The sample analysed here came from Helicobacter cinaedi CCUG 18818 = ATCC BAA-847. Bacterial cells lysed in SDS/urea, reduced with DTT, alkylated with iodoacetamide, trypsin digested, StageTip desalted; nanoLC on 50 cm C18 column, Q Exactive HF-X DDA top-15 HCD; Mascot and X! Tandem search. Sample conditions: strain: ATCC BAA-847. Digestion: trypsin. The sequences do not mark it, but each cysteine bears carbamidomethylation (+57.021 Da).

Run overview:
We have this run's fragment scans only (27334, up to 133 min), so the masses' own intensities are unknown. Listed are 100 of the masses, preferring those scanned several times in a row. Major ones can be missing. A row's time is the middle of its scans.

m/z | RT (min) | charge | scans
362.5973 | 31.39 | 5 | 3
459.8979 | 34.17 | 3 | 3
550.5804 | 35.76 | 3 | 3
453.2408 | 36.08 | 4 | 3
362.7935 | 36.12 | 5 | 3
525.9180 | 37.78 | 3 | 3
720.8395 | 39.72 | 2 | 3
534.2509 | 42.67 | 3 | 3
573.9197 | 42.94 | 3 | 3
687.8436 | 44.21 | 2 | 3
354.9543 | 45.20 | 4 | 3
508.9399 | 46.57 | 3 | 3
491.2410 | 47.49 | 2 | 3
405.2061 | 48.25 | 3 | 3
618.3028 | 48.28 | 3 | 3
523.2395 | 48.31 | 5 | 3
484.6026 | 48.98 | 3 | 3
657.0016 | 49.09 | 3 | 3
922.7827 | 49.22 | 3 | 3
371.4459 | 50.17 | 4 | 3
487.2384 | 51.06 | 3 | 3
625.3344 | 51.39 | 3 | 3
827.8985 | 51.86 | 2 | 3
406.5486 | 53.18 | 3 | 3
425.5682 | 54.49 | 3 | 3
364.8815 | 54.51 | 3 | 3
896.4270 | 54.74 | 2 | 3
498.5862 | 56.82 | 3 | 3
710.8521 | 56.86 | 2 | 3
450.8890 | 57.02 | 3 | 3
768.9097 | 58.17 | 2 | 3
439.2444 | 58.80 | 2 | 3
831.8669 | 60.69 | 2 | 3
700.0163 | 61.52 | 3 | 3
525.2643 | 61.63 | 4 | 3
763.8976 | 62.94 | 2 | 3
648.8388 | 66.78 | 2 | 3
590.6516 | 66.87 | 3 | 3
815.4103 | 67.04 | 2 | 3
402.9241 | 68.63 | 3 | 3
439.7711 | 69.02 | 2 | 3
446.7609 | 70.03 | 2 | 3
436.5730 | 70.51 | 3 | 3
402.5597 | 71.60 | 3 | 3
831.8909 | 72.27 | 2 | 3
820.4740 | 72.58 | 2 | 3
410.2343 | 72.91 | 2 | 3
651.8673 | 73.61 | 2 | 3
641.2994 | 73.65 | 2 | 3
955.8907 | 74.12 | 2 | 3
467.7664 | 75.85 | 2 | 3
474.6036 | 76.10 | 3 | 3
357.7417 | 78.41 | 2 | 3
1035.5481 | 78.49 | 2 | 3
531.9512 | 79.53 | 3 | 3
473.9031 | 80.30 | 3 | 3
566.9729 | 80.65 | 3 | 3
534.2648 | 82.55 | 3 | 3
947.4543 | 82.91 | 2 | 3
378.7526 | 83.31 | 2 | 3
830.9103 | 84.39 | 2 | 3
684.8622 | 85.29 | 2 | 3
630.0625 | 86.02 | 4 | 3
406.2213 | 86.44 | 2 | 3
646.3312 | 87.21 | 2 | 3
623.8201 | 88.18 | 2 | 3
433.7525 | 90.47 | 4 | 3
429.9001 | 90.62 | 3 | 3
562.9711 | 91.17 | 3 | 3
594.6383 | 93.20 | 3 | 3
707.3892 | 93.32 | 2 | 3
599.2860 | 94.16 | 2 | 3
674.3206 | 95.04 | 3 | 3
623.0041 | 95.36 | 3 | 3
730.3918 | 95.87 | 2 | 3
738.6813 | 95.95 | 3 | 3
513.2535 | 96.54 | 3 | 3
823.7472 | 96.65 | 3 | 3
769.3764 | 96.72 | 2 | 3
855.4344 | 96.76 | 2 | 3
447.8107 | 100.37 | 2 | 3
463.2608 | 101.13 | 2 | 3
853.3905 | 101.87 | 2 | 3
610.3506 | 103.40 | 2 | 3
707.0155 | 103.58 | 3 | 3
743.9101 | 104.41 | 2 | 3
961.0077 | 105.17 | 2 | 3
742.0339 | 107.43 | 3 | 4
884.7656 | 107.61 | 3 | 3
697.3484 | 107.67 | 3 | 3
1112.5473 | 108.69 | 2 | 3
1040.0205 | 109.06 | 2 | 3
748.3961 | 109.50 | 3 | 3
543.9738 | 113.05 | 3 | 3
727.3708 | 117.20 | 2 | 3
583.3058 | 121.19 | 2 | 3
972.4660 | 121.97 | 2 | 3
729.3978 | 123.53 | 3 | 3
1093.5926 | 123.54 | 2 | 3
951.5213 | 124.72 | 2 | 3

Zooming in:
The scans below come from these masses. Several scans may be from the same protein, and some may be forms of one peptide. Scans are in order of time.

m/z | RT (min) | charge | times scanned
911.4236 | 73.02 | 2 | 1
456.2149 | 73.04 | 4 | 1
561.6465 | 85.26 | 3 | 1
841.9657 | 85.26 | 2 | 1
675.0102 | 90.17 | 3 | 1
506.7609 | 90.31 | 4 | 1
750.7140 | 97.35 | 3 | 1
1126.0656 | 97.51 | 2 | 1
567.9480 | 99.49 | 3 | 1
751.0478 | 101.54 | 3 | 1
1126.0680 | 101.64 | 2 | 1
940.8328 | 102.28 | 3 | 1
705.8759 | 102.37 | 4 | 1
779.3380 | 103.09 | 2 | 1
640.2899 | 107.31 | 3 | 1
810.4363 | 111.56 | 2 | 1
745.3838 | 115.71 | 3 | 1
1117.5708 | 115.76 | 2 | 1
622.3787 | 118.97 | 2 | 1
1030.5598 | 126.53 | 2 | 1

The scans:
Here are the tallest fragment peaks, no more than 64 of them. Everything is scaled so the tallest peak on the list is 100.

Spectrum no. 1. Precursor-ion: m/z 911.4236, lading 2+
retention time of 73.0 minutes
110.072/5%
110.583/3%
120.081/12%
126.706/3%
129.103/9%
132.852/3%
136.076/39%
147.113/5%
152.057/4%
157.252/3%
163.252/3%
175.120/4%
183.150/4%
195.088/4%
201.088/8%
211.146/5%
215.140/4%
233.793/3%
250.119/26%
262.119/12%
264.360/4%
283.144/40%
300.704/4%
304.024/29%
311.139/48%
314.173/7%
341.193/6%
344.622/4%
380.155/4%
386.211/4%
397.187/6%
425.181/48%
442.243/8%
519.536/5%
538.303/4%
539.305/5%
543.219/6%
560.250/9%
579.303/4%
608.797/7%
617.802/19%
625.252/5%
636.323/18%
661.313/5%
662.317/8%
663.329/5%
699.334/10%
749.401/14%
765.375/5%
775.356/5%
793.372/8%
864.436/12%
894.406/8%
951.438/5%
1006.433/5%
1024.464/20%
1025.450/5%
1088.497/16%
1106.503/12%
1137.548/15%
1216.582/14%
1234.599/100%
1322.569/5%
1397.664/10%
Peak assignments:
m/z 147.113: y1
m/z 341.193: y3
m/z 442.243: y4
m/z 579.303: y5
m/z 636.323: y6
m/z 749.401: y7
m/z 864.436: y8
m/z 1024.464: y9
m/z 1137.548: y10
m/z 1234.599: y11
m/z 617.802: y11++
m/z 1397.664: y12
m/z 699.334: y12++
m/z 311.139: b2
m/z 425.181: b3
m/z 129.103: y1-H2O
m/z 1216.582: y11-H2O
m/z 608.797: y11-H2O++
m/z 283.144: a2
m/z 397.187: a3
m/z 183.150: int PL-CO
m/z 195.088: int GH
m/z 211.146: int PL
m/z 262.119: int FN
m/z 110.072: imm(H)
m/z 120.081: imm(F)
m/z 136.076: imm(Y)
Top candidate: YFNYPLCDLGHTGHK
Match confidence: 99%

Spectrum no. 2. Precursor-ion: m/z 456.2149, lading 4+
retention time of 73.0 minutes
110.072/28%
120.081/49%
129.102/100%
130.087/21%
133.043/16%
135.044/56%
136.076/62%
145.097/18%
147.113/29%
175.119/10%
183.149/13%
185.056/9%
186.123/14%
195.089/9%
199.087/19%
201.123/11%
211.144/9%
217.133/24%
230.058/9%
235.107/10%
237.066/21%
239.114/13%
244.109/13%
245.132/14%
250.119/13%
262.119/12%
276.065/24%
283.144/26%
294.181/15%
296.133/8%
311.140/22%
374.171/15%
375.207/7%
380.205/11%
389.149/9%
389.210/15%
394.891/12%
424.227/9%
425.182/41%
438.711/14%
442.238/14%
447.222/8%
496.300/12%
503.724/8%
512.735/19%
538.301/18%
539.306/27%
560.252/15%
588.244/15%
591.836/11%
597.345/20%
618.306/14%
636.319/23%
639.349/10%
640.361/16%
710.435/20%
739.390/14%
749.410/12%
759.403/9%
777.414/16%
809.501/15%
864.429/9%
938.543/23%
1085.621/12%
The same neutral mass as scan 1, at another charge and at about the same time. Recurring here: that scan's b2, b3, y1, y4, y6, y7 and y8.
Peak assignments:
m/z 147.113: y1
m/z 442.238: y4
m/z 636.319: y6
m/z 749.410: y7
m/z 375.207: y7++
m/z 864.429: y8
m/z 512.735: y9++
m/z 311.140: b2
m/z 425.182: b3
m/z 588.244: b4
m/z 129.102: y1-H2O
m/z 130.087: y1-NH3
m/z 424.227: y4-H2O
m/z 618.306: y6-H2O
m/z 503.724: y9-H2O++
m/z 283.144: a2
m/z 560.252: a4
m/z 296.133: int GHT
m/z 389.149: int LCD
m/z 110.072: imm(H)
m/z 120.081: imm(F)
m/z 133.043: imm(C(cam))
m/z 136.076: imm(Y)
Top candidate: YFNYPLCDLGHTGHK
Match confidence: 99%
Another precursor seems to contribute: GKPFEVLTHLAR (3+, m/z 456.60): y1 175.119, b2 186.123, y4 496.300, y5 597.345, y6 710.435, y7 809.501, y8 938.543

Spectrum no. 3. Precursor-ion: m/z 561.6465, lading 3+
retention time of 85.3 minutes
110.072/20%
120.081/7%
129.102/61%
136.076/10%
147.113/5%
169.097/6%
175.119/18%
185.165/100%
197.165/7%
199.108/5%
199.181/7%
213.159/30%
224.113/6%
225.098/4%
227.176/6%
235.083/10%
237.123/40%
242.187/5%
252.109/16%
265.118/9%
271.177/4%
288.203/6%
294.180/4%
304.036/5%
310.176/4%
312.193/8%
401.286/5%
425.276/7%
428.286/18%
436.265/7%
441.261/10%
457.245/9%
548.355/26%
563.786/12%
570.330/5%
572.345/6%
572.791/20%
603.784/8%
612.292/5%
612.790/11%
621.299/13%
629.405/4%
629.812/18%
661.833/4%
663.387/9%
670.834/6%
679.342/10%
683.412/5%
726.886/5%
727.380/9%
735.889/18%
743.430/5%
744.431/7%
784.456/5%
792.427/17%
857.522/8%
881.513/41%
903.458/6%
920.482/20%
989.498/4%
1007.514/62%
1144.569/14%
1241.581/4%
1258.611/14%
Peak assignments:
m/z 175.119: y1
m/z 288.203: y2
m/z 401.286: y3
m/z 548.355: y4
m/z 663.387: y5
m/z 792.427: y6
m/z 920.482: y7
m/z 1007.514: y8
m/z 1144.569: y9
m/z 572.791: y9++
m/z 1258.611: y10
m/z 629.812: y10++
m/z 679.342: y11++
m/z 735.889: y12++
m/z 213.159: b2
m/z 271.177: y2-NH3
m/z 903.458: y7-NH3
m/z 989.498: y8-H2O
m/z 563.786: y9-H2O++
m/z 1241.581: y10-NH3
m/z 621.299: y10-NH3++
m/z 670.834: y11-NH3++
m/z 726.886: y12-H2O++
m/z 727.380: y12-NH3++
m/z 185.165: a2
m/z 199.181: int IL-CO
m/z 224.113: int NH-CO
m/z 225.098: int HS
m/z 227.176: int IL
m/z 252.109: int NH
m/z 110.072: imm(H)
m/z 120.081: imm(F)
Top candidate: VILVNHSQEDFIIR
Match confidence: 99%
Another precursor seems to contribute: KIPTLIFYK (2+, m/z 561.85): y1 147.113, b2 242.187, y2 310.176, y3 457.245, y4 570.330, y5 683.412, y6 784.456, y7 881.513

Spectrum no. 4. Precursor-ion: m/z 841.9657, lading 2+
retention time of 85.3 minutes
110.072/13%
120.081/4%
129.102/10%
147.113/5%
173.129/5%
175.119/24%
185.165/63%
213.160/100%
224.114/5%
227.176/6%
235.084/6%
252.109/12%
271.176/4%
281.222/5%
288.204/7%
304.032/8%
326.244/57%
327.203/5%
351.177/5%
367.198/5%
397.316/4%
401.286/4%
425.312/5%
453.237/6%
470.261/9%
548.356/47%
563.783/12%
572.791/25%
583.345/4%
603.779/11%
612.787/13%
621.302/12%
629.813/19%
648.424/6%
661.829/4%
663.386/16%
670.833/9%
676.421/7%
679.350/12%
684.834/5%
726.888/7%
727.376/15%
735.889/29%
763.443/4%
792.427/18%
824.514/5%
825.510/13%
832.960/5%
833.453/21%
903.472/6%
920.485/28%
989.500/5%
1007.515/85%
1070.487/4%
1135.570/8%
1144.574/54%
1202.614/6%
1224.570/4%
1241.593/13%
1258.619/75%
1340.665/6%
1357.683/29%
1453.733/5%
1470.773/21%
The same neutral mass as scan 3, in a different charge state and at about the same time. The peaks in common include that scan's y7, y8, y9, y9++, y10, y10++, y11++ and y12++.
Peak assignments:
m/z 175.119: y1
m/z 288.204: y2
m/z 401.286: y3
m/z 548.356: y4
m/z 663.386: y5
m/z 792.427: y6
m/z 920.485: y7
m/z 1007.515: y8
m/z 1144.574: y9
m/z 572.791: y9++
m/z 1258.619: y10
m/z 629.813: y10++
m/z 1357.683: y11
m/z 679.350: y11++
m/z 1470.773: y12
m/z 735.889: y12++
m/z 213.160: b2
m/z 326.244: b3
m/z 425.312: b4
m/z 676.421: b6
m/z 763.443: b7
m/z 1135.570: b10
m/z 271.176: y2-NH3
m/z 989.500: y8-H2O
m/z 563.783: y9-H2O++
m/z 1241.593: y10-NH3
m/z 621.302: y10-NH3++
m/z 1340.665: y11-NH3
m/z 670.833: y11-NH3++
m/z 1453.733: y12-NH3
m/z 726.888: y12-H2O++
m/z 727.376: y12-NH3++
m/z 185.165: a2
m/z 397.316: a4
m/z 648.424: a6
m/z 832.960: precursor-H2O++
m/z 833.453: precursor-NH3++
m/z 224.114: int NH-CO
m/z 227.176: int IL
m/z 252.109: int NH
m/z 327.203: int LVN
m/z 351.177: int VNH
m/z 110.072: imm(H)
m/z 120.081: imm(F)
Top candidate: VILVNHSQEDFIIR
Match confidence: 99%

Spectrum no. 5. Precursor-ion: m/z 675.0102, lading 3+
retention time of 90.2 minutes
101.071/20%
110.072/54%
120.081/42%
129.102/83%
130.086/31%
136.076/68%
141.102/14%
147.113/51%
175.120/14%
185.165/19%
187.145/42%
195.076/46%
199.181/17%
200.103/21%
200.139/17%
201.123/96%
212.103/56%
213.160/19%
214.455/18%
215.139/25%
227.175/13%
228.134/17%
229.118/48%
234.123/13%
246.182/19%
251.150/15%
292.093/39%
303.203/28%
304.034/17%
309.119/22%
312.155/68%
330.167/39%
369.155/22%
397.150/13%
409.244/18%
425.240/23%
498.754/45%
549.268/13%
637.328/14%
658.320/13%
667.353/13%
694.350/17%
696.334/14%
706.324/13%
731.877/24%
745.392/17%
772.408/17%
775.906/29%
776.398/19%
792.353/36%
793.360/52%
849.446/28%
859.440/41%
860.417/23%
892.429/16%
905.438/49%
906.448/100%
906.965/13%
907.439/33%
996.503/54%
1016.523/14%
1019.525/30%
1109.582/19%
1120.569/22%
Peak assignments:
m/z 147.113: y1
m/z 246.182: y2
m/z 409.244: y3
m/z 745.392: y6
m/z 859.440: y7
m/z 996.503: y8
m/z 498.754: y8++
m/z 1109.582: y9
m/z 775.906: y13++
m/z 849.446: y14++
m/z 212.103: b2
m/z 129.102: y1-H2O
m/z 130.086: y1-NH3
m/z 667.353: y11-H2O++
m/z 731.877: y12-NH3++
m/z 195.076: b2-NH3
m/z 309.119: b3-NH3
m/z 101.071: imm(Q)
m/z 110.072: imm(H)
m/z 120.081: imm(F)
m/z 136.076: imm(Y)
Top candidate: NPNFAQEIIHNAHQYVK
Match confidence: 99%

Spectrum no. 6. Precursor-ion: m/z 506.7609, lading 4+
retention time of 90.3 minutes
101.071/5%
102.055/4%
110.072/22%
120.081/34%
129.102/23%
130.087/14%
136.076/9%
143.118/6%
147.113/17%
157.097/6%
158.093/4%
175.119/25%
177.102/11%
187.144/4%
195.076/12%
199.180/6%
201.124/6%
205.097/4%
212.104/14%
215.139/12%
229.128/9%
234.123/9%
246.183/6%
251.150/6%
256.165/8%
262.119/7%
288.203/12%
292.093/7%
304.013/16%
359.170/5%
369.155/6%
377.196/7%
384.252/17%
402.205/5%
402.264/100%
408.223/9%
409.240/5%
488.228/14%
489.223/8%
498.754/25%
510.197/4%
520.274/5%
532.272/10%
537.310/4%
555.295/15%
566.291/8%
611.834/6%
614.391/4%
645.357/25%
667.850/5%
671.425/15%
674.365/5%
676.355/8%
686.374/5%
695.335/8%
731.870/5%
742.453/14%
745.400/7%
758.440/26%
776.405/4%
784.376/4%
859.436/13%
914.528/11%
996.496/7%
Peak assignments:
m/z 147.113: y1
m/z 246.183: y2
m/z 409.240: y3
m/z 537.310: y4
m/z 674.365: y5
m/z 745.400: y6
m/z 859.436: y7
m/z 996.496: y8
m/z 498.754: y8++
m/z 555.295: y9++
m/z 611.834: y10++
m/z 408.223: y10+++
m/z 676.355: y11++
m/z 212.104: b2
m/z 129.102: y1-H2O
m/z 130.087: y1-NH3
m/z 520.274: y4-NH3
m/z 667.850: y11-NH3++
m/z 731.870: y12-NH3++
m/z 195.076: b2-NH3
m/z 359.170: int PNF
m/z 101.071: imm(Q)
m/z 102.055: imm(E)
m/z 110.072: imm(H)
m/z 120.081: imm(F)
m/z 136.076: imm(Y)
Top candidate: NPNFAQEIIHNAHQYVK selected as M+1
Match confidence: 99%

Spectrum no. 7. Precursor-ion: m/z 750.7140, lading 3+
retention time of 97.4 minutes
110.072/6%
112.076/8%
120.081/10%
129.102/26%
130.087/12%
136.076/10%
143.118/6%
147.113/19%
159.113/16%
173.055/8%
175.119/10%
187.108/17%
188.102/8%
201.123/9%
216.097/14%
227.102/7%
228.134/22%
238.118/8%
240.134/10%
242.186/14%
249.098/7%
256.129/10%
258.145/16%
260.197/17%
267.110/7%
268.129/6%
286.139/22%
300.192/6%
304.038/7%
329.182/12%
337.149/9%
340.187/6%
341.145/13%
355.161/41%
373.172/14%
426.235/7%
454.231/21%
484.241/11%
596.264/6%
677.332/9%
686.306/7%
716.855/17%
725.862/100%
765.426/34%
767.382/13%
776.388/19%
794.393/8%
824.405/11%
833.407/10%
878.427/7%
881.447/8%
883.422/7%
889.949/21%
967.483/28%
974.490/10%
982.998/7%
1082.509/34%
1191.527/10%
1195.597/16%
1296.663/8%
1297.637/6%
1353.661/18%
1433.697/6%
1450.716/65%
Peak assignments:
m/z 147.113: y1
m/z 260.197: y2
m/z 765.426: y6
m/z 967.483: y8
m/z 484.241: y8++
m/z 1082.509: y9
m/z 1195.597: y10
m/z 1353.661: y12
m/z 677.332: y12++
m/z 1450.716: y13
m/z 725.862: y13++
m/z 776.388: y14++
m/z 833.407: y15++
m/z 889.949: y16++
m/z 982.998: y18++
m/z 173.055: b2
m/z 286.139: b3
m/z 373.172: b4
m/z 129.102: y1-H2O
m/z 130.087: y1-NH3
m/z 242.186: y2-H2O
m/z 1433.697: y13-NH3
m/z 716.855: y13-H2O++
m/z 767.382: y14-H2O++
m/z 824.405: y15-H2O++
m/z 974.490: y18-NH3++
m/z 268.129: b3-H2O
m/z 355.161: b4-H2O
m/z 454.231: b5-H2O
m/z 258.145: a3
m/z 159.113: int SV-CO
m/z 187.108: int SV
m/z 188.102: int NT-CO
m/z 201.123: int IS
m/z 216.097: int NT
m/z 228.134: int LN
m/z 238.118: int TPG-H2O
m/z 256.129: int TPG
m/z 300.192: int ISV
m/z 329.182: int LNT
m/z 426.235: int LNTP
m/z 136.076: imm(Y)
Top candidate: N[Deamidated]GISVLNTPGTIDSDYRGEIK
Match confidence: 98%

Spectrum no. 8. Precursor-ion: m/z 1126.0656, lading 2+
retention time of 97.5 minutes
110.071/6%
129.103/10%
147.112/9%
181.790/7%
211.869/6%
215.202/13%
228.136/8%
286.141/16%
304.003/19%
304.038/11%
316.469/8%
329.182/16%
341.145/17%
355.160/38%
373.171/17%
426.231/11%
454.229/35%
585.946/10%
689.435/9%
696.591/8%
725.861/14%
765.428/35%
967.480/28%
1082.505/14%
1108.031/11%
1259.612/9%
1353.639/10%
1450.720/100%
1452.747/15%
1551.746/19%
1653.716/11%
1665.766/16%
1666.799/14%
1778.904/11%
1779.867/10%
Peak assignments:
m/z 147.112: y1
m/z 765.428: y6
m/z 967.480: y8
m/z 1082.505: y9
m/z 1353.639: y12
m/z 1450.720: y13
m/z 725.861: y13++
m/z 1551.746: y14
m/z 1778.904: y16
m/z 286.141: b3
m/z 373.171: b4
m/z 129.103: y1-H2O
m/z 355.160: b4-H2O
m/z 454.229: b5-H2O
m/z 228.136: int LN
m/z 329.182: int LNT
m/z 426.231: int LNTP
Top candidate: N[Deamidated]GISVLNTPGTIDSDYRGEIK selected as M+1
Match confidence: 90%

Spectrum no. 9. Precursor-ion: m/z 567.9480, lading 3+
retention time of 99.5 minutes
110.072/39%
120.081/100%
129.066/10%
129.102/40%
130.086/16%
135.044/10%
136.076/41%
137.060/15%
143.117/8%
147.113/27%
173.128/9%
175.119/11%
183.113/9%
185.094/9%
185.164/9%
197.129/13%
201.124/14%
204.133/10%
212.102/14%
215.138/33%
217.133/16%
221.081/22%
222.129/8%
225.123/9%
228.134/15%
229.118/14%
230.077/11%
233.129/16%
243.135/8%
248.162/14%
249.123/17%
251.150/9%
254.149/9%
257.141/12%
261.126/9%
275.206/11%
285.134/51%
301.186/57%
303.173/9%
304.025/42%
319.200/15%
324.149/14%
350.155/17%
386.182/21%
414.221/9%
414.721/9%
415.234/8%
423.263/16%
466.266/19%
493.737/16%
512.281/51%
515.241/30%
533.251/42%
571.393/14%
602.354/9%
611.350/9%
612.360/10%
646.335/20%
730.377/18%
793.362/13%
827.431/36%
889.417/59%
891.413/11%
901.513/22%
Peak assignments:
m/z 147.113: y1
m/z 248.162: y2
m/z 319.200: y3
m/z 466.266: y4
m/z 730.377: y6
m/z 827.431: y7
m/z 414.221: y7++
m/z 285.134: b2
m/z 386.182: b3
m/z 533.251: b4
m/z 646.335: b5
m/z 129.102: y1-H2O
m/z 130.086: y1-NH3
m/z 301.186: y3-H2O
m/z 225.123: y4-NH3++
m/z 515.241: b4-H2O
m/z 257.141: a2
m/z 228.134: int IN
m/z 230.077: int ND
m/z 233.129: int PY-CO
m/z 249.123: int FT
m/z 261.126: int PY
m/z 110.072: imm(H)
m/z 120.081: imm(F)
m/z 136.076: imm(Y)
m/z 414.721: y7++ isotope
Top candidate: HFTFINDPYTFATK
Match confidence: 99%

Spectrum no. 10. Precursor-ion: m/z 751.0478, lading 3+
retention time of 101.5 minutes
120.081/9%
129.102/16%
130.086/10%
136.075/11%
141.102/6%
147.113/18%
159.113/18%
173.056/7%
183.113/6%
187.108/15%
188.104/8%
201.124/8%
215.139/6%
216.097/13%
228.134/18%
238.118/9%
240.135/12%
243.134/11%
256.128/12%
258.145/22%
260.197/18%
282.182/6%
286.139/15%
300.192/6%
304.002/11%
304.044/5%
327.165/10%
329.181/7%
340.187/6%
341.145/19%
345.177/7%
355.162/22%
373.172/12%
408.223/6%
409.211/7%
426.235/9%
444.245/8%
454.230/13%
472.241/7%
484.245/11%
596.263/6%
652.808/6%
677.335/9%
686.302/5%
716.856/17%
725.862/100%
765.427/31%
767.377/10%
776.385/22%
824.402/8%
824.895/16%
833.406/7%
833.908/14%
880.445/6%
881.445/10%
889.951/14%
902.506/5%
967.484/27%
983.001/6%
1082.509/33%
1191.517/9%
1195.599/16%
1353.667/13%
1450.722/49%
Peak assignments:
m/z 147.113: y1
m/z 260.197: y2
m/z 765.427: y6
m/z 880.445: y7
m/z 967.484: y8
m/z 484.245: y8++
m/z 1082.509: y9
m/z 1195.599: y10
m/z 1353.667: y12
m/z 677.335: y12++
m/z 1450.722: y13
m/z 725.862: y13++
m/z 776.385: y14++
m/z 833.406: y15++
m/z 889.951: y16++
m/z 983.001: y18++
m/z 173.056: b2
m/z 286.139: b3
m/z 373.172: b4
m/z 472.241: b5
m/z 129.102: y1-H2O
m/z 130.086: y1-NH3
m/z 716.856: y13-H2O++
m/z 767.377: y14-H2O++
m/z 824.402: y15-H2O++
m/z 824.895: y15-NH3++
m/z 881.445: y16-NH3++
m/z 355.162: b4-H2O
m/z 454.230: b5-H2O
m/z 258.145: a3
m/z 345.177: a4
m/z 444.245: a5
m/z 159.113: int SV-CO
m/z 183.113: int IS-H2O
m/z 187.108: int SV
m/z 188.104: int NT-CO
m/z 201.124: int IS
m/z 215.139: int TI
m/z 216.097: int NT
m/z 228.134: int LN
m/z 238.118: int TPG-H2O
m/z 243.134: int EI
m/z 256.128: int TPG
m/z 282.182: int ISV-H2O
m/z 300.192: int ISV
m/z 329.181: int LNT
m/z 426.235: int LNTP
m/z 136.075: imm(Y)
m/z 833.908: y15++ isotope
Top candidate: N[Deamidated]GISVLNTPGTIDSDYRGEIK selected as M+1
Match confidence: 90%

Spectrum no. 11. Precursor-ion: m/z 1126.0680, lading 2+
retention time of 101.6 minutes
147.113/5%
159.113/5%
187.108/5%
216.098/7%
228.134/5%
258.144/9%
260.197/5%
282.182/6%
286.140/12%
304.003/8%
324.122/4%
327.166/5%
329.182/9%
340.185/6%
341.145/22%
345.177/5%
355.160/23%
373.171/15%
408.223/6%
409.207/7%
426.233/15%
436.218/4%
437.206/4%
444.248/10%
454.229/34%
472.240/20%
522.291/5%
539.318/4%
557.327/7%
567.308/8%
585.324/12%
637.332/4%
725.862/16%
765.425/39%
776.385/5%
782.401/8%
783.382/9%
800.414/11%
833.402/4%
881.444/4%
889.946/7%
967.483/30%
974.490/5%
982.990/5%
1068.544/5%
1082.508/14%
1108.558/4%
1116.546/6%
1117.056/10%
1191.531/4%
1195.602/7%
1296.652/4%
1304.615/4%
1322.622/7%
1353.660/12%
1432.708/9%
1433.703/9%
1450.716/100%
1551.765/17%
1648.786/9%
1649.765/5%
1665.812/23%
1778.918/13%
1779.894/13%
Peak assignments:
m/z 147.113: y1
m/z 260.197: y2
m/z 765.425: y6
m/z 967.483: y8
m/z 1082.508: y9
m/z 1195.602: y10
m/z 1296.652: y11
m/z 1353.660: y12
m/z 1450.716: y13
m/z 725.862: y13++
m/z 1551.765: y14
m/z 776.385: y14++
m/z 1665.812: y15
m/z 833.402: y15++
m/z 889.946: y16++
m/z 982.990: y18++
m/z 286.140: b3
m/z 373.171: b4
m/z 472.240: b5
m/z 585.324: b6
m/z 800.414: b8
m/z 1648.786: b16
m/z 1432.708: y13-H2O
m/z 1433.703: y13-NH3
m/z 881.444: y16-NH3++
m/z 974.490: y18-NH3++
m/z 355.160: b4-H2O
m/z 454.229: b5-H2O
m/z 567.308: b6-H2O
m/z 782.401: b8-H2O
m/z 783.382: b8-NH3
m/z 258.144: a3
m/z 345.177: a4
m/z 444.248: a5
m/z 557.327: a6
m/z 1116.546: precursor-H2O++
m/z 1117.056: precursor-NH3++
m/z 159.113: int SV-CO
m/z 187.108: int SV
m/z 216.098: int NT
m/z 228.134: int LN
m/z 329.182: int LNT
m/z 426.233: int LNTP
Top candidate: N[Deamidated]GISVLNTPGTIDSDYRGEIK selected as M+1
Match confidence: 90%

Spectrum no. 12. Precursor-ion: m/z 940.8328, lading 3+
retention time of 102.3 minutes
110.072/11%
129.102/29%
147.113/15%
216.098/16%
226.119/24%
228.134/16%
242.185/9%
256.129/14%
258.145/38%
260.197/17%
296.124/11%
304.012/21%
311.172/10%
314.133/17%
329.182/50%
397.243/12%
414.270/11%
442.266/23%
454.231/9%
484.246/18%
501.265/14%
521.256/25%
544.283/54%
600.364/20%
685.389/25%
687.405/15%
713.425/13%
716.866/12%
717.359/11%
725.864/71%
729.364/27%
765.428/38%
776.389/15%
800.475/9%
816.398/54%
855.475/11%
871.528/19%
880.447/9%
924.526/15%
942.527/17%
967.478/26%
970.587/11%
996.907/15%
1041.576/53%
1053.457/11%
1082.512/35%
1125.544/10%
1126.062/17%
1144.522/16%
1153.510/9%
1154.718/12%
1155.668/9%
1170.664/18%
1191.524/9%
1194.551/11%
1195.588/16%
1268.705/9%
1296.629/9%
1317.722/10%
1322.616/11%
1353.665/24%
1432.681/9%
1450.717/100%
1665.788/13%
Peak assignments:
m/z 147.113: y1
m/z 260.197: y2
m/z 765.428: y6
m/z 880.447: y7
m/z 967.478: y8
m/z 484.246: y8++
m/z 1082.512: y9
m/z 1195.588: y10
m/z 1353.665: y12
m/z 1450.717: y13
m/z 725.864: y13++
m/z 776.389: y14++
m/z 258.145: b3
m/z 329.182: b4
m/z 442.266: b5
m/z 685.389: b7
m/z 942.527: b10
m/z 129.102: y1-H2O
m/z 242.185: y2-H2O
m/z 311.172: b4-H2O
m/z 924.526: b10-H2O
m/z 414.270: a5
m/z 216.098: int NT
m/z 228.134: int LN
m/z 256.129: int TPG
Top candidate: SGLALKN[Deamidated]GISVLNTPGTIDSDYRGEIK selected as M+1
Match confidence: 90%

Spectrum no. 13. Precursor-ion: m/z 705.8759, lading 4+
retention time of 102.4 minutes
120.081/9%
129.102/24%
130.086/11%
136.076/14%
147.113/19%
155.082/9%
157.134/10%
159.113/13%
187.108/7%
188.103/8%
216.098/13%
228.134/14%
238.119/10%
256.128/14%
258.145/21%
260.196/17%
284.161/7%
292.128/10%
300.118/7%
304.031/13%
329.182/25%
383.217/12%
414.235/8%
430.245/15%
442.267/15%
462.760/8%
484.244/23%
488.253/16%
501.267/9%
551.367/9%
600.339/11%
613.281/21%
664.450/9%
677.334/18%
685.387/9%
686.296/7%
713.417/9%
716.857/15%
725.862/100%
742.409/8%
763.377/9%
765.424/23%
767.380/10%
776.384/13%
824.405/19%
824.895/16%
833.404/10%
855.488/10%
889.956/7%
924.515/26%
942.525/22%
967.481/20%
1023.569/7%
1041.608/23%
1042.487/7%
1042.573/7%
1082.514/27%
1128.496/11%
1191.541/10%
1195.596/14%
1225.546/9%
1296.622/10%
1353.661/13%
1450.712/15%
Peak assignments:
m/z 147.113: y1
m/z 260.196: y2
m/z 765.424: y6
m/z 383.217: y6++
m/z 967.481: y8
m/z 484.244: y8++
m/z 1082.514: y9
m/z 1195.596: y10
m/z 1353.661: y12
m/z 677.334: y12++
m/z 1450.712: y13
m/z 725.862: y13++
m/z 776.384: y14++
m/z 833.404: y15++
m/z 889.956: y16++
m/z 258.145: b3
m/z 329.182: b4
m/z 442.267: b5
m/z 685.387: b7
m/z 742.409: b8
m/z 855.488: b9
m/z 942.525: b10
m/z 129.102: y1-H2O
m/z 130.086: y1-NH3
m/z 716.857: y13-H2O++
m/z 767.380: y14-H2O++
m/z 824.405: y15-H2O++
m/z 824.895: y15-NH3++
m/z 924.515: b10-H2O
m/z 462.760: b10-H2O++
m/z 1023.569: b11-H2O
m/z 155.082: int PG
m/z 159.113: int SV-CO
m/z 187.108: int SV
m/z 188.103: int NT-CO
m/z 216.098: int NT
m/z 228.134: int LN
m/z 238.119: int TPG-H2O
m/z 256.128: int TPG
m/z 414.235: int LKN[Deamidated]G
m/z 136.076: imm(Y)
Top candidate: SGLALKN[Deamidated]GISVLNTPGTIDSDYRGEIK selected as M+1
Match confidence: 90%

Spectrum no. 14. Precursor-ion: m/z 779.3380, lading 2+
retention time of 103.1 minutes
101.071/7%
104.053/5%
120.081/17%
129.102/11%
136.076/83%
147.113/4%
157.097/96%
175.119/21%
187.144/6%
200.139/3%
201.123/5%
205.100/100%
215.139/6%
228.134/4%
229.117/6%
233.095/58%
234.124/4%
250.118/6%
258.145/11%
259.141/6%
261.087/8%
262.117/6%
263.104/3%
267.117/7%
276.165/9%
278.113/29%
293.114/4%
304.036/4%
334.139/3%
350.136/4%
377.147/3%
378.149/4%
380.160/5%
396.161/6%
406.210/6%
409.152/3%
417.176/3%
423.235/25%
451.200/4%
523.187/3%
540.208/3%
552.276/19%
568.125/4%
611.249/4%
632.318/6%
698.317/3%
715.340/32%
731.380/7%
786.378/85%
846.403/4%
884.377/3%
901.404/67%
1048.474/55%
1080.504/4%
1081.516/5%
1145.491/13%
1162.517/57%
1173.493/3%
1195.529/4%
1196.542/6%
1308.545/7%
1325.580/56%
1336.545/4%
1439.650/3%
Peak assignments:
m/z 175.119: y1
m/z 276.165: y2
m/z 423.235: y3
m/z 552.276: y4
m/z 715.340: y5
m/z 786.378: y6
m/z 901.404: y7
m/z 1048.474: y8
m/z 1162.517: y9
m/z 1325.580: y10
m/z 233.095: b2
m/z 396.161: b3
m/z 259.141: y2-NH3
m/z 406.210: y3-NH3
m/z 698.317: y5-NH3
m/z 884.377: y7-NH3
m/z 1145.491: y9-NH3
m/z 1308.545: y10-NH3
m/z 378.149: b3-H2O
m/z 205.100: a2
m/z 234.124: int NF-CO
m/z 250.118: int YN-CO
m/z 262.117: int NF
m/z 263.104: int FD
m/z 278.113: int YN
m/z 293.114: int YE
m/z 334.139: int FDA
m/z 350.136: int DAY
m/z 377.147: int NFD
m/z 409.152: int MYN
m/z 540.208: int YNFD
m/z 104.053: imm(M)
m/z 120.081: imm(F)
m/z 136.076: imm(Y)
Top candidate: TMYNFDAYEFTR
Match confidence: 99%

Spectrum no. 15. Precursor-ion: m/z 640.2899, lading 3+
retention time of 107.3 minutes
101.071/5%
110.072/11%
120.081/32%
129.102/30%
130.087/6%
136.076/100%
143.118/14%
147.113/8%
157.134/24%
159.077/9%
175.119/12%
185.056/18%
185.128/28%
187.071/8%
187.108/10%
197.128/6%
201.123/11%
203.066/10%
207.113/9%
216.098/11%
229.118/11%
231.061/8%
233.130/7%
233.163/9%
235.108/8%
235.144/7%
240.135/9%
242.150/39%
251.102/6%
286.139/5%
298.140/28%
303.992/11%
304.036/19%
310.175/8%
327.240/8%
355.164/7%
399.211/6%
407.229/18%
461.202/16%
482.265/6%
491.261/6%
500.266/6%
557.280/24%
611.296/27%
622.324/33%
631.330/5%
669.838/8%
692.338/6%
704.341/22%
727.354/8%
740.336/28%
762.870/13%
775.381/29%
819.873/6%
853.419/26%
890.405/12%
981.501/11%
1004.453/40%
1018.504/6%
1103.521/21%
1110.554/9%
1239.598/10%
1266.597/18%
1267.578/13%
Peak assignments:
m/z 175.119: y1
m/z 611.296: y4
m/z 740.336: y5
m/z 853.419: y6
m/z 491.261: y7++
m/z 1110.554: y8
m/z 1239.598: y9
m/z 669.838: y10++
m/z 727.354: y11++
m/z 762.870: y12++
m/z 231.061: b2
m/z 203.066: a2
m/z 286.139: int ADV
m/z 136.076: imm(Y)
Top candidate: DDYADVEEKLEYCLR selected as M+1
Match confidence: 99%

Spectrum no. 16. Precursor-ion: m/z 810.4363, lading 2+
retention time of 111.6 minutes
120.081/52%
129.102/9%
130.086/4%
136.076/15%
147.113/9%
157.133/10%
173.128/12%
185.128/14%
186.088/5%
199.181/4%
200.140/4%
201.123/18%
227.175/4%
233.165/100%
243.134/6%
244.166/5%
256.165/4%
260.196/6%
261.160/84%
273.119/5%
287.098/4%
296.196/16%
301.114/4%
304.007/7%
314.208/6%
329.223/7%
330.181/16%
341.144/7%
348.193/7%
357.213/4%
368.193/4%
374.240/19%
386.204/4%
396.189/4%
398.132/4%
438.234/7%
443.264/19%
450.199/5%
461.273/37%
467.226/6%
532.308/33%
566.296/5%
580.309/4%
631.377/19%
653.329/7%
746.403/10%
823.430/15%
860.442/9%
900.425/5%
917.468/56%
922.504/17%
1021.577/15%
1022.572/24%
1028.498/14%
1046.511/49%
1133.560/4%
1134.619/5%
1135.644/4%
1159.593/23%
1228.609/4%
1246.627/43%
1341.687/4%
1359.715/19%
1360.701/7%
Peak assignments:
m/z 147.113: y1
m/z 260.196: y2
m/z 532.308: y5
m/z 631.377: y6
m/z 746.403: y7
m/z 860.442: y8
m/z 917.468: y9
m/z 1046.511: y10
m/z 580.309: y11++
m/z 1359.715: y13
m/z 261.160: b2
m/z 374.240: b3
m/z 461.273: b4
m/z 1159.593: b11
m/z 1246.627: b12
m/z 129.102: y1-H2O
m/z 130.086: y1-NH3
m/z 357.213: y3-NH3
m/z 1028.498: y10-H2O
m/z 1341.687: y13-H2O
m/z 443.264: b4-H2O
m/z 1228.609: b12-H2O
m/z 233.165: a2
m/z 173.128: int LS-CO
m/z 199.181: int LL-CO
m/z 201.123: int LS
m/z 227.175: int LL
m/z 243.134: int LE
m/z 273.119: int ASN
m/z 287.098: int GND
m/z 296.196: int LLS-H2O
m/z 301.114: int EGN
m/z 314.208: int LLS
m/z 386.204: int ASNL
m/z 120.081: imm(F)
Top candidate: FLLSLEGNDVASNLK
Match confidence: 99%
Another precursor seems to contribute: ALANNIVVGLSQGFSK (2+, m/z 809.45): b2 185.128, b3 256.165, y4 438.234, y5 566.296, y6 653.329, y8 823.430, y9 922.504

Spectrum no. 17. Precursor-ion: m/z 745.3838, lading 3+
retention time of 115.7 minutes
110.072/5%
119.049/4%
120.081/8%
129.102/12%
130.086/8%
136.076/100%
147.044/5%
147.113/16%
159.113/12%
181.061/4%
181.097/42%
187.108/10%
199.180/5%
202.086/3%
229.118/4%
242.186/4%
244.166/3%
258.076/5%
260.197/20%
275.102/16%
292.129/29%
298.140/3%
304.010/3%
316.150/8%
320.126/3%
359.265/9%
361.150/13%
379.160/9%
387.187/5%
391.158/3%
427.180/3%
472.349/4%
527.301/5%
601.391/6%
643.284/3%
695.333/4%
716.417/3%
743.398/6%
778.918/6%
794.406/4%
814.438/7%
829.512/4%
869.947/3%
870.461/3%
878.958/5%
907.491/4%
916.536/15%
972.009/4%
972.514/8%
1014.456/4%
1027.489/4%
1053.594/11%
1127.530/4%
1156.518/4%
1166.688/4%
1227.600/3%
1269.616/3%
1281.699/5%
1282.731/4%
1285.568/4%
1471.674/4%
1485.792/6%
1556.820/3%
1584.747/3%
Peak assignments:
m/z 147.113: y1
m/z 260.197: y2
m/z 359.265: y3
m/z 472.349: y4
m/z 601.391: y5
m/z 716.417: y6
m/z 916.536: y8
m/z 1053.594: y9
m/z 527.301: y9++
m/z 1281.699: y11
m/z 1485.792: y13
m/z 743.398: y13++
m/z 1556.820: y14
m/z 778.918: y14++
m/z 814.438: y15++
m/z 878.958: y16++
m/z 972.009: y18++
m/z 292.129: b2
m/z 379.160: b3
m/z 129.102: y1-H2O
m/z 130.086: y1-NH3
m/z 242.186: y2-H2O
m/z 869.947: y16-H2O++
m/z 275.102: b2-NH3
m/z 361.150: b3-H2O
m/z 159.113: int SV-CO
m/z 187.108: int SV
m/z 229.118: int VE
m/z 298.140: int SVE-H2O
m/z 316.150: int SVE
m/z 320.126: int GFD
m/z 387.187: int SVEA
m/z 391.158: int AGFD
m/z 110.072: imm(H)
m/z 120.081: imm(F)
m/z 136.076: imm(Y)
m/z 972.514: y18++ isotope
Top candidate: YQSVEAAGFDLHSIDEIVLK
Match confidence: 99%

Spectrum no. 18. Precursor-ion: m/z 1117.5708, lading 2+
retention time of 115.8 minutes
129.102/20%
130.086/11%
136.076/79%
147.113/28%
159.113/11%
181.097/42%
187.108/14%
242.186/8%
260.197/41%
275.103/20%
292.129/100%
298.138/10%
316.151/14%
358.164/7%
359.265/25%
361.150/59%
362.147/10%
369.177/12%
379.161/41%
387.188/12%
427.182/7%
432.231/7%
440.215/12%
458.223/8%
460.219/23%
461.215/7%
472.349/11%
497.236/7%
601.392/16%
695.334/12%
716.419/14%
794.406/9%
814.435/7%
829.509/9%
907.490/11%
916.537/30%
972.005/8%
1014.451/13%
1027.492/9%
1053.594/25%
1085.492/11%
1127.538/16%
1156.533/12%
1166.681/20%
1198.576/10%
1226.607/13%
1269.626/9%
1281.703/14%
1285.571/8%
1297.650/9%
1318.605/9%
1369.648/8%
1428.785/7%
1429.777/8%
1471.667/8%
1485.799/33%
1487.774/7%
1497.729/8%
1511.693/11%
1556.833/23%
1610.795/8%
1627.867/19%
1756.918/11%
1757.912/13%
Same neutral mass as scan 17, at another charge and at about the same time. Shared peaks include that scan's y6, y8, y9, y11, y13, y14, y15++ and y18++.
Peak assignments:
m/z 147.113: y1
m/z 260.197: y2
m/z 359.265: y3
m/z 472.349: y4
m/z 601.392: y5
m/z 716.419: y6
m/z 829.509: y7
m/z 916.537: y8
m/z 1053.594: y9
m/z 1166.681: y10
m/z 1281.703: y11
m/z 1428.785: y12
m/z 1485.799: y13
m/z 1556.833: y14
m/z 1627.867: y15
m/z 814.435: y15++
m/z 1756.918: y16
m/z 972.005: y18++
m/z 292.129: b2
m/z 379.161: b3
m/z 1318.605: b12
m/z 129.102: y1-H2O
m/z 130.086: y1-NH3
m/z 242.186: y2-H2O
m/z 275.103: b2-NH3
m/z 361.150: b3-H2O
m/z 460.219: b4-H2O
m/z 159.113: int SV-CO
m/z 187.108: int SV
m/z 298.138: int SVE-H2O
m/z 316.151: int SVE
m/z 387.188: int SVEA
m/z 136.076: imm(Y)
m/z 1429.777: y12 isotope
m/z 1757.912: y16 isotope
Top candidate: YQSVEAAGFDLHSIDEIVLK
Match confidence: 99%

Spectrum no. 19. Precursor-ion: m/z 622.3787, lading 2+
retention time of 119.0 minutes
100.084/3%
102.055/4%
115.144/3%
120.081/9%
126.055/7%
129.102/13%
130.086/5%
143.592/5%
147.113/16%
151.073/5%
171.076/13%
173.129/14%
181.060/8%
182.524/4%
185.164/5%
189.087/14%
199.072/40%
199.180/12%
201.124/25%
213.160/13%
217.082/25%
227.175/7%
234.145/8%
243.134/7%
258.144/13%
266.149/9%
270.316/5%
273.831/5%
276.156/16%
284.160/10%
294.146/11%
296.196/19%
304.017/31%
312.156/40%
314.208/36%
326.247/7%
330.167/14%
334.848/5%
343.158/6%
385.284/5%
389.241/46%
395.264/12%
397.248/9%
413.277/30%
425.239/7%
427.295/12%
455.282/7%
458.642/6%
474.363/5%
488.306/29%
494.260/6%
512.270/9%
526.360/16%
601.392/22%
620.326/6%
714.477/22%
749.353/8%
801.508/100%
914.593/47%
Peak assignments:
m/z 147.113: y1
m/z 276.156: y2
m/z 389.241: y3
m/z 488.306: y4
m/z 601.392: y5
m/z 714.477: y6
m/z 801.508: y7
m/z 914.593: y8
m/z 217.082: b2
m/z 330.167: b3
m/z 129.102: y1-H2O
m/z 130.086: y1-NH3
m/z 258.144: y2-H2O
m/z 199.072: b2-H2O
m/z 312.156: b3-H2O
m/z 425.239: b4-H2O
m/z 512.270: b5-H2O
m/z 102.055: a1
m/z 189.087: a2
m/z 173.129: int SI-CO
m/z 185.164: int LV-CO
m/z 199.180: int II-CO
m/z 201.124: int SI
m/z 213.160: int LV
m/z 227.175: int II
m/z 243.134: int LE
m/z 296.196: int SII-H2O
m/z 314.208: int SII
m/z 413.277: int SLLV
m/z 427.295: int IISL
Top candidate: ESIISLLVLEK
Match confidence: 99%

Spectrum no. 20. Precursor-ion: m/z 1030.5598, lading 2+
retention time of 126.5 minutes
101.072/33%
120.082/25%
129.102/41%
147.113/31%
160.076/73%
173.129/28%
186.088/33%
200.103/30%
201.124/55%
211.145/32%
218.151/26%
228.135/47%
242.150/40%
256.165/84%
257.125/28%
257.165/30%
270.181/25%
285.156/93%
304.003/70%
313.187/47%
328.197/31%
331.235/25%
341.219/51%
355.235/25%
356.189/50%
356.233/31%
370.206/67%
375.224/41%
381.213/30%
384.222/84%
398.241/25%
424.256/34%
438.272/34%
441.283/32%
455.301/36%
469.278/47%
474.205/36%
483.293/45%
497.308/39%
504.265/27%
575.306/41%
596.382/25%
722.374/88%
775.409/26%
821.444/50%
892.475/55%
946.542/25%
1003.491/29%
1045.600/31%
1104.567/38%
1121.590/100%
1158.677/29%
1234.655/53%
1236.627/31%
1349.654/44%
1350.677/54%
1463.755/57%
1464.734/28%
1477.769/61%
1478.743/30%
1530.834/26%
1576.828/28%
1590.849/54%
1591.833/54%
Peak assignments:
m/z 147.113: y1
m/z 375.224: y3
m/z 504.265: y4
m/z 575.306: y5
m/z 722.374: y6
m/z 821.444: y7
m/z 892.475: y8
m/z 1121.590: y10
m/z 1234.655: y11
m/z 1477.769: y13
m/z 1590.849: y14
m/z 313.187: b3
m/z 370.206: b4
m/z 469.278: b5
m/z 129.102: y1-H2O
m/z 1003.491: y9-NH3
m/z 1104.567: y10-NH3
m/z 441.283: a5
m/z 257.125: int AQG
m/z 270.181: int GVI
m/z 285.156: int QGV
m/z 384.222: int GVIN
m/z 398.241: int QGVI
m/z 101.072: imm(Q)
m/z 120.082: imm(F)
Top candidate: IAQGVINEITQAVFAEVEK selected as M+1
Match confidence: 98%

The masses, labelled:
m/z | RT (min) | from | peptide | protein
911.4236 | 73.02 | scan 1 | YFNYPLCDLGHTGHK | lpsA
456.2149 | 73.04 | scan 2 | YFNYPLCDLGHTGHK | lpsA
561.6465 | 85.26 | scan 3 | VILVNHSQEDFIIR | dut
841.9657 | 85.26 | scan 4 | VILVNHSQEDFIIR | dut
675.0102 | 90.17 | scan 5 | NPNFAQEIIHNAHQYVK | lpsA
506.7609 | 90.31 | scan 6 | NPNFAQEIIHNAHQYVK selected as M+1 | lpsA
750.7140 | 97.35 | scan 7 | N[Deamidated]GISVLNTPGTIDSDYRGEIK | dut
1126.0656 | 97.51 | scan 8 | N[Deamidated]GISVLNTPGTIDSDYRGEIK selected as M+1 | dut
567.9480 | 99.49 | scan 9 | HFTFINDPYTFATK | lpsA
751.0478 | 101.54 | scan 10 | N[Deamidated]GISVLNTPGTIDSDYRGEIK selected as M+1 | dut
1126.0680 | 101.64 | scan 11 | N[Deamidated]GISVLNTPGTIDSDYRGEIK selected as M+1 | dut
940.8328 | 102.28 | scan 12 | SGLALKN[Deamidated]GISVLNTPGTIDSDYRGEIK selected as M+1 | dut
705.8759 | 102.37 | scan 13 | SGLALKN[Deamidated]GISVLNTPGTIDSDYRGEIK selected as M+1 | dut
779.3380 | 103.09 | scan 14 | TMYNFDAYEFTR | lpsA
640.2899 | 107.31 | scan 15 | DDYADVEEKLEYCLR selected as M+1 | lpsA
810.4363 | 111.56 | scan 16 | FLLSLEGNDVASNLK | lpsA
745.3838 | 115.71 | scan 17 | YQSVEAAGFDLHSIDEIVLK | dut
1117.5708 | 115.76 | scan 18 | YQSVEAAGFDLHSIDEIVLK | dut
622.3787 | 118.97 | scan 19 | ESIISLLVLEK | lpsA
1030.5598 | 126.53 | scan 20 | IAQGVINEITQAVFAEVEK selected as M+1 | dut

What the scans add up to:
- Scans 1, 2, 5, 6, 9, 14, 15, 16 and 19: 7 peptides of Lipopolysaccharide core biosynthesis protein (lpsA, A0AAI8QGC9). These scans cover residues 75-86, 147-160, 182-196, 217-231, 267-298 and 306-316 of its 329 residues.
- Scans 3, 4, 7, 8, 10, 11, 12, 13, 17, 18 and 20: 5 peptides of Deoxyuridine 5'-triphosphate nucleotidohydrolase (dut, A0AAI8QH03). These scans cover residues 20-39, 66-106 and 111-129 of its 147 residues.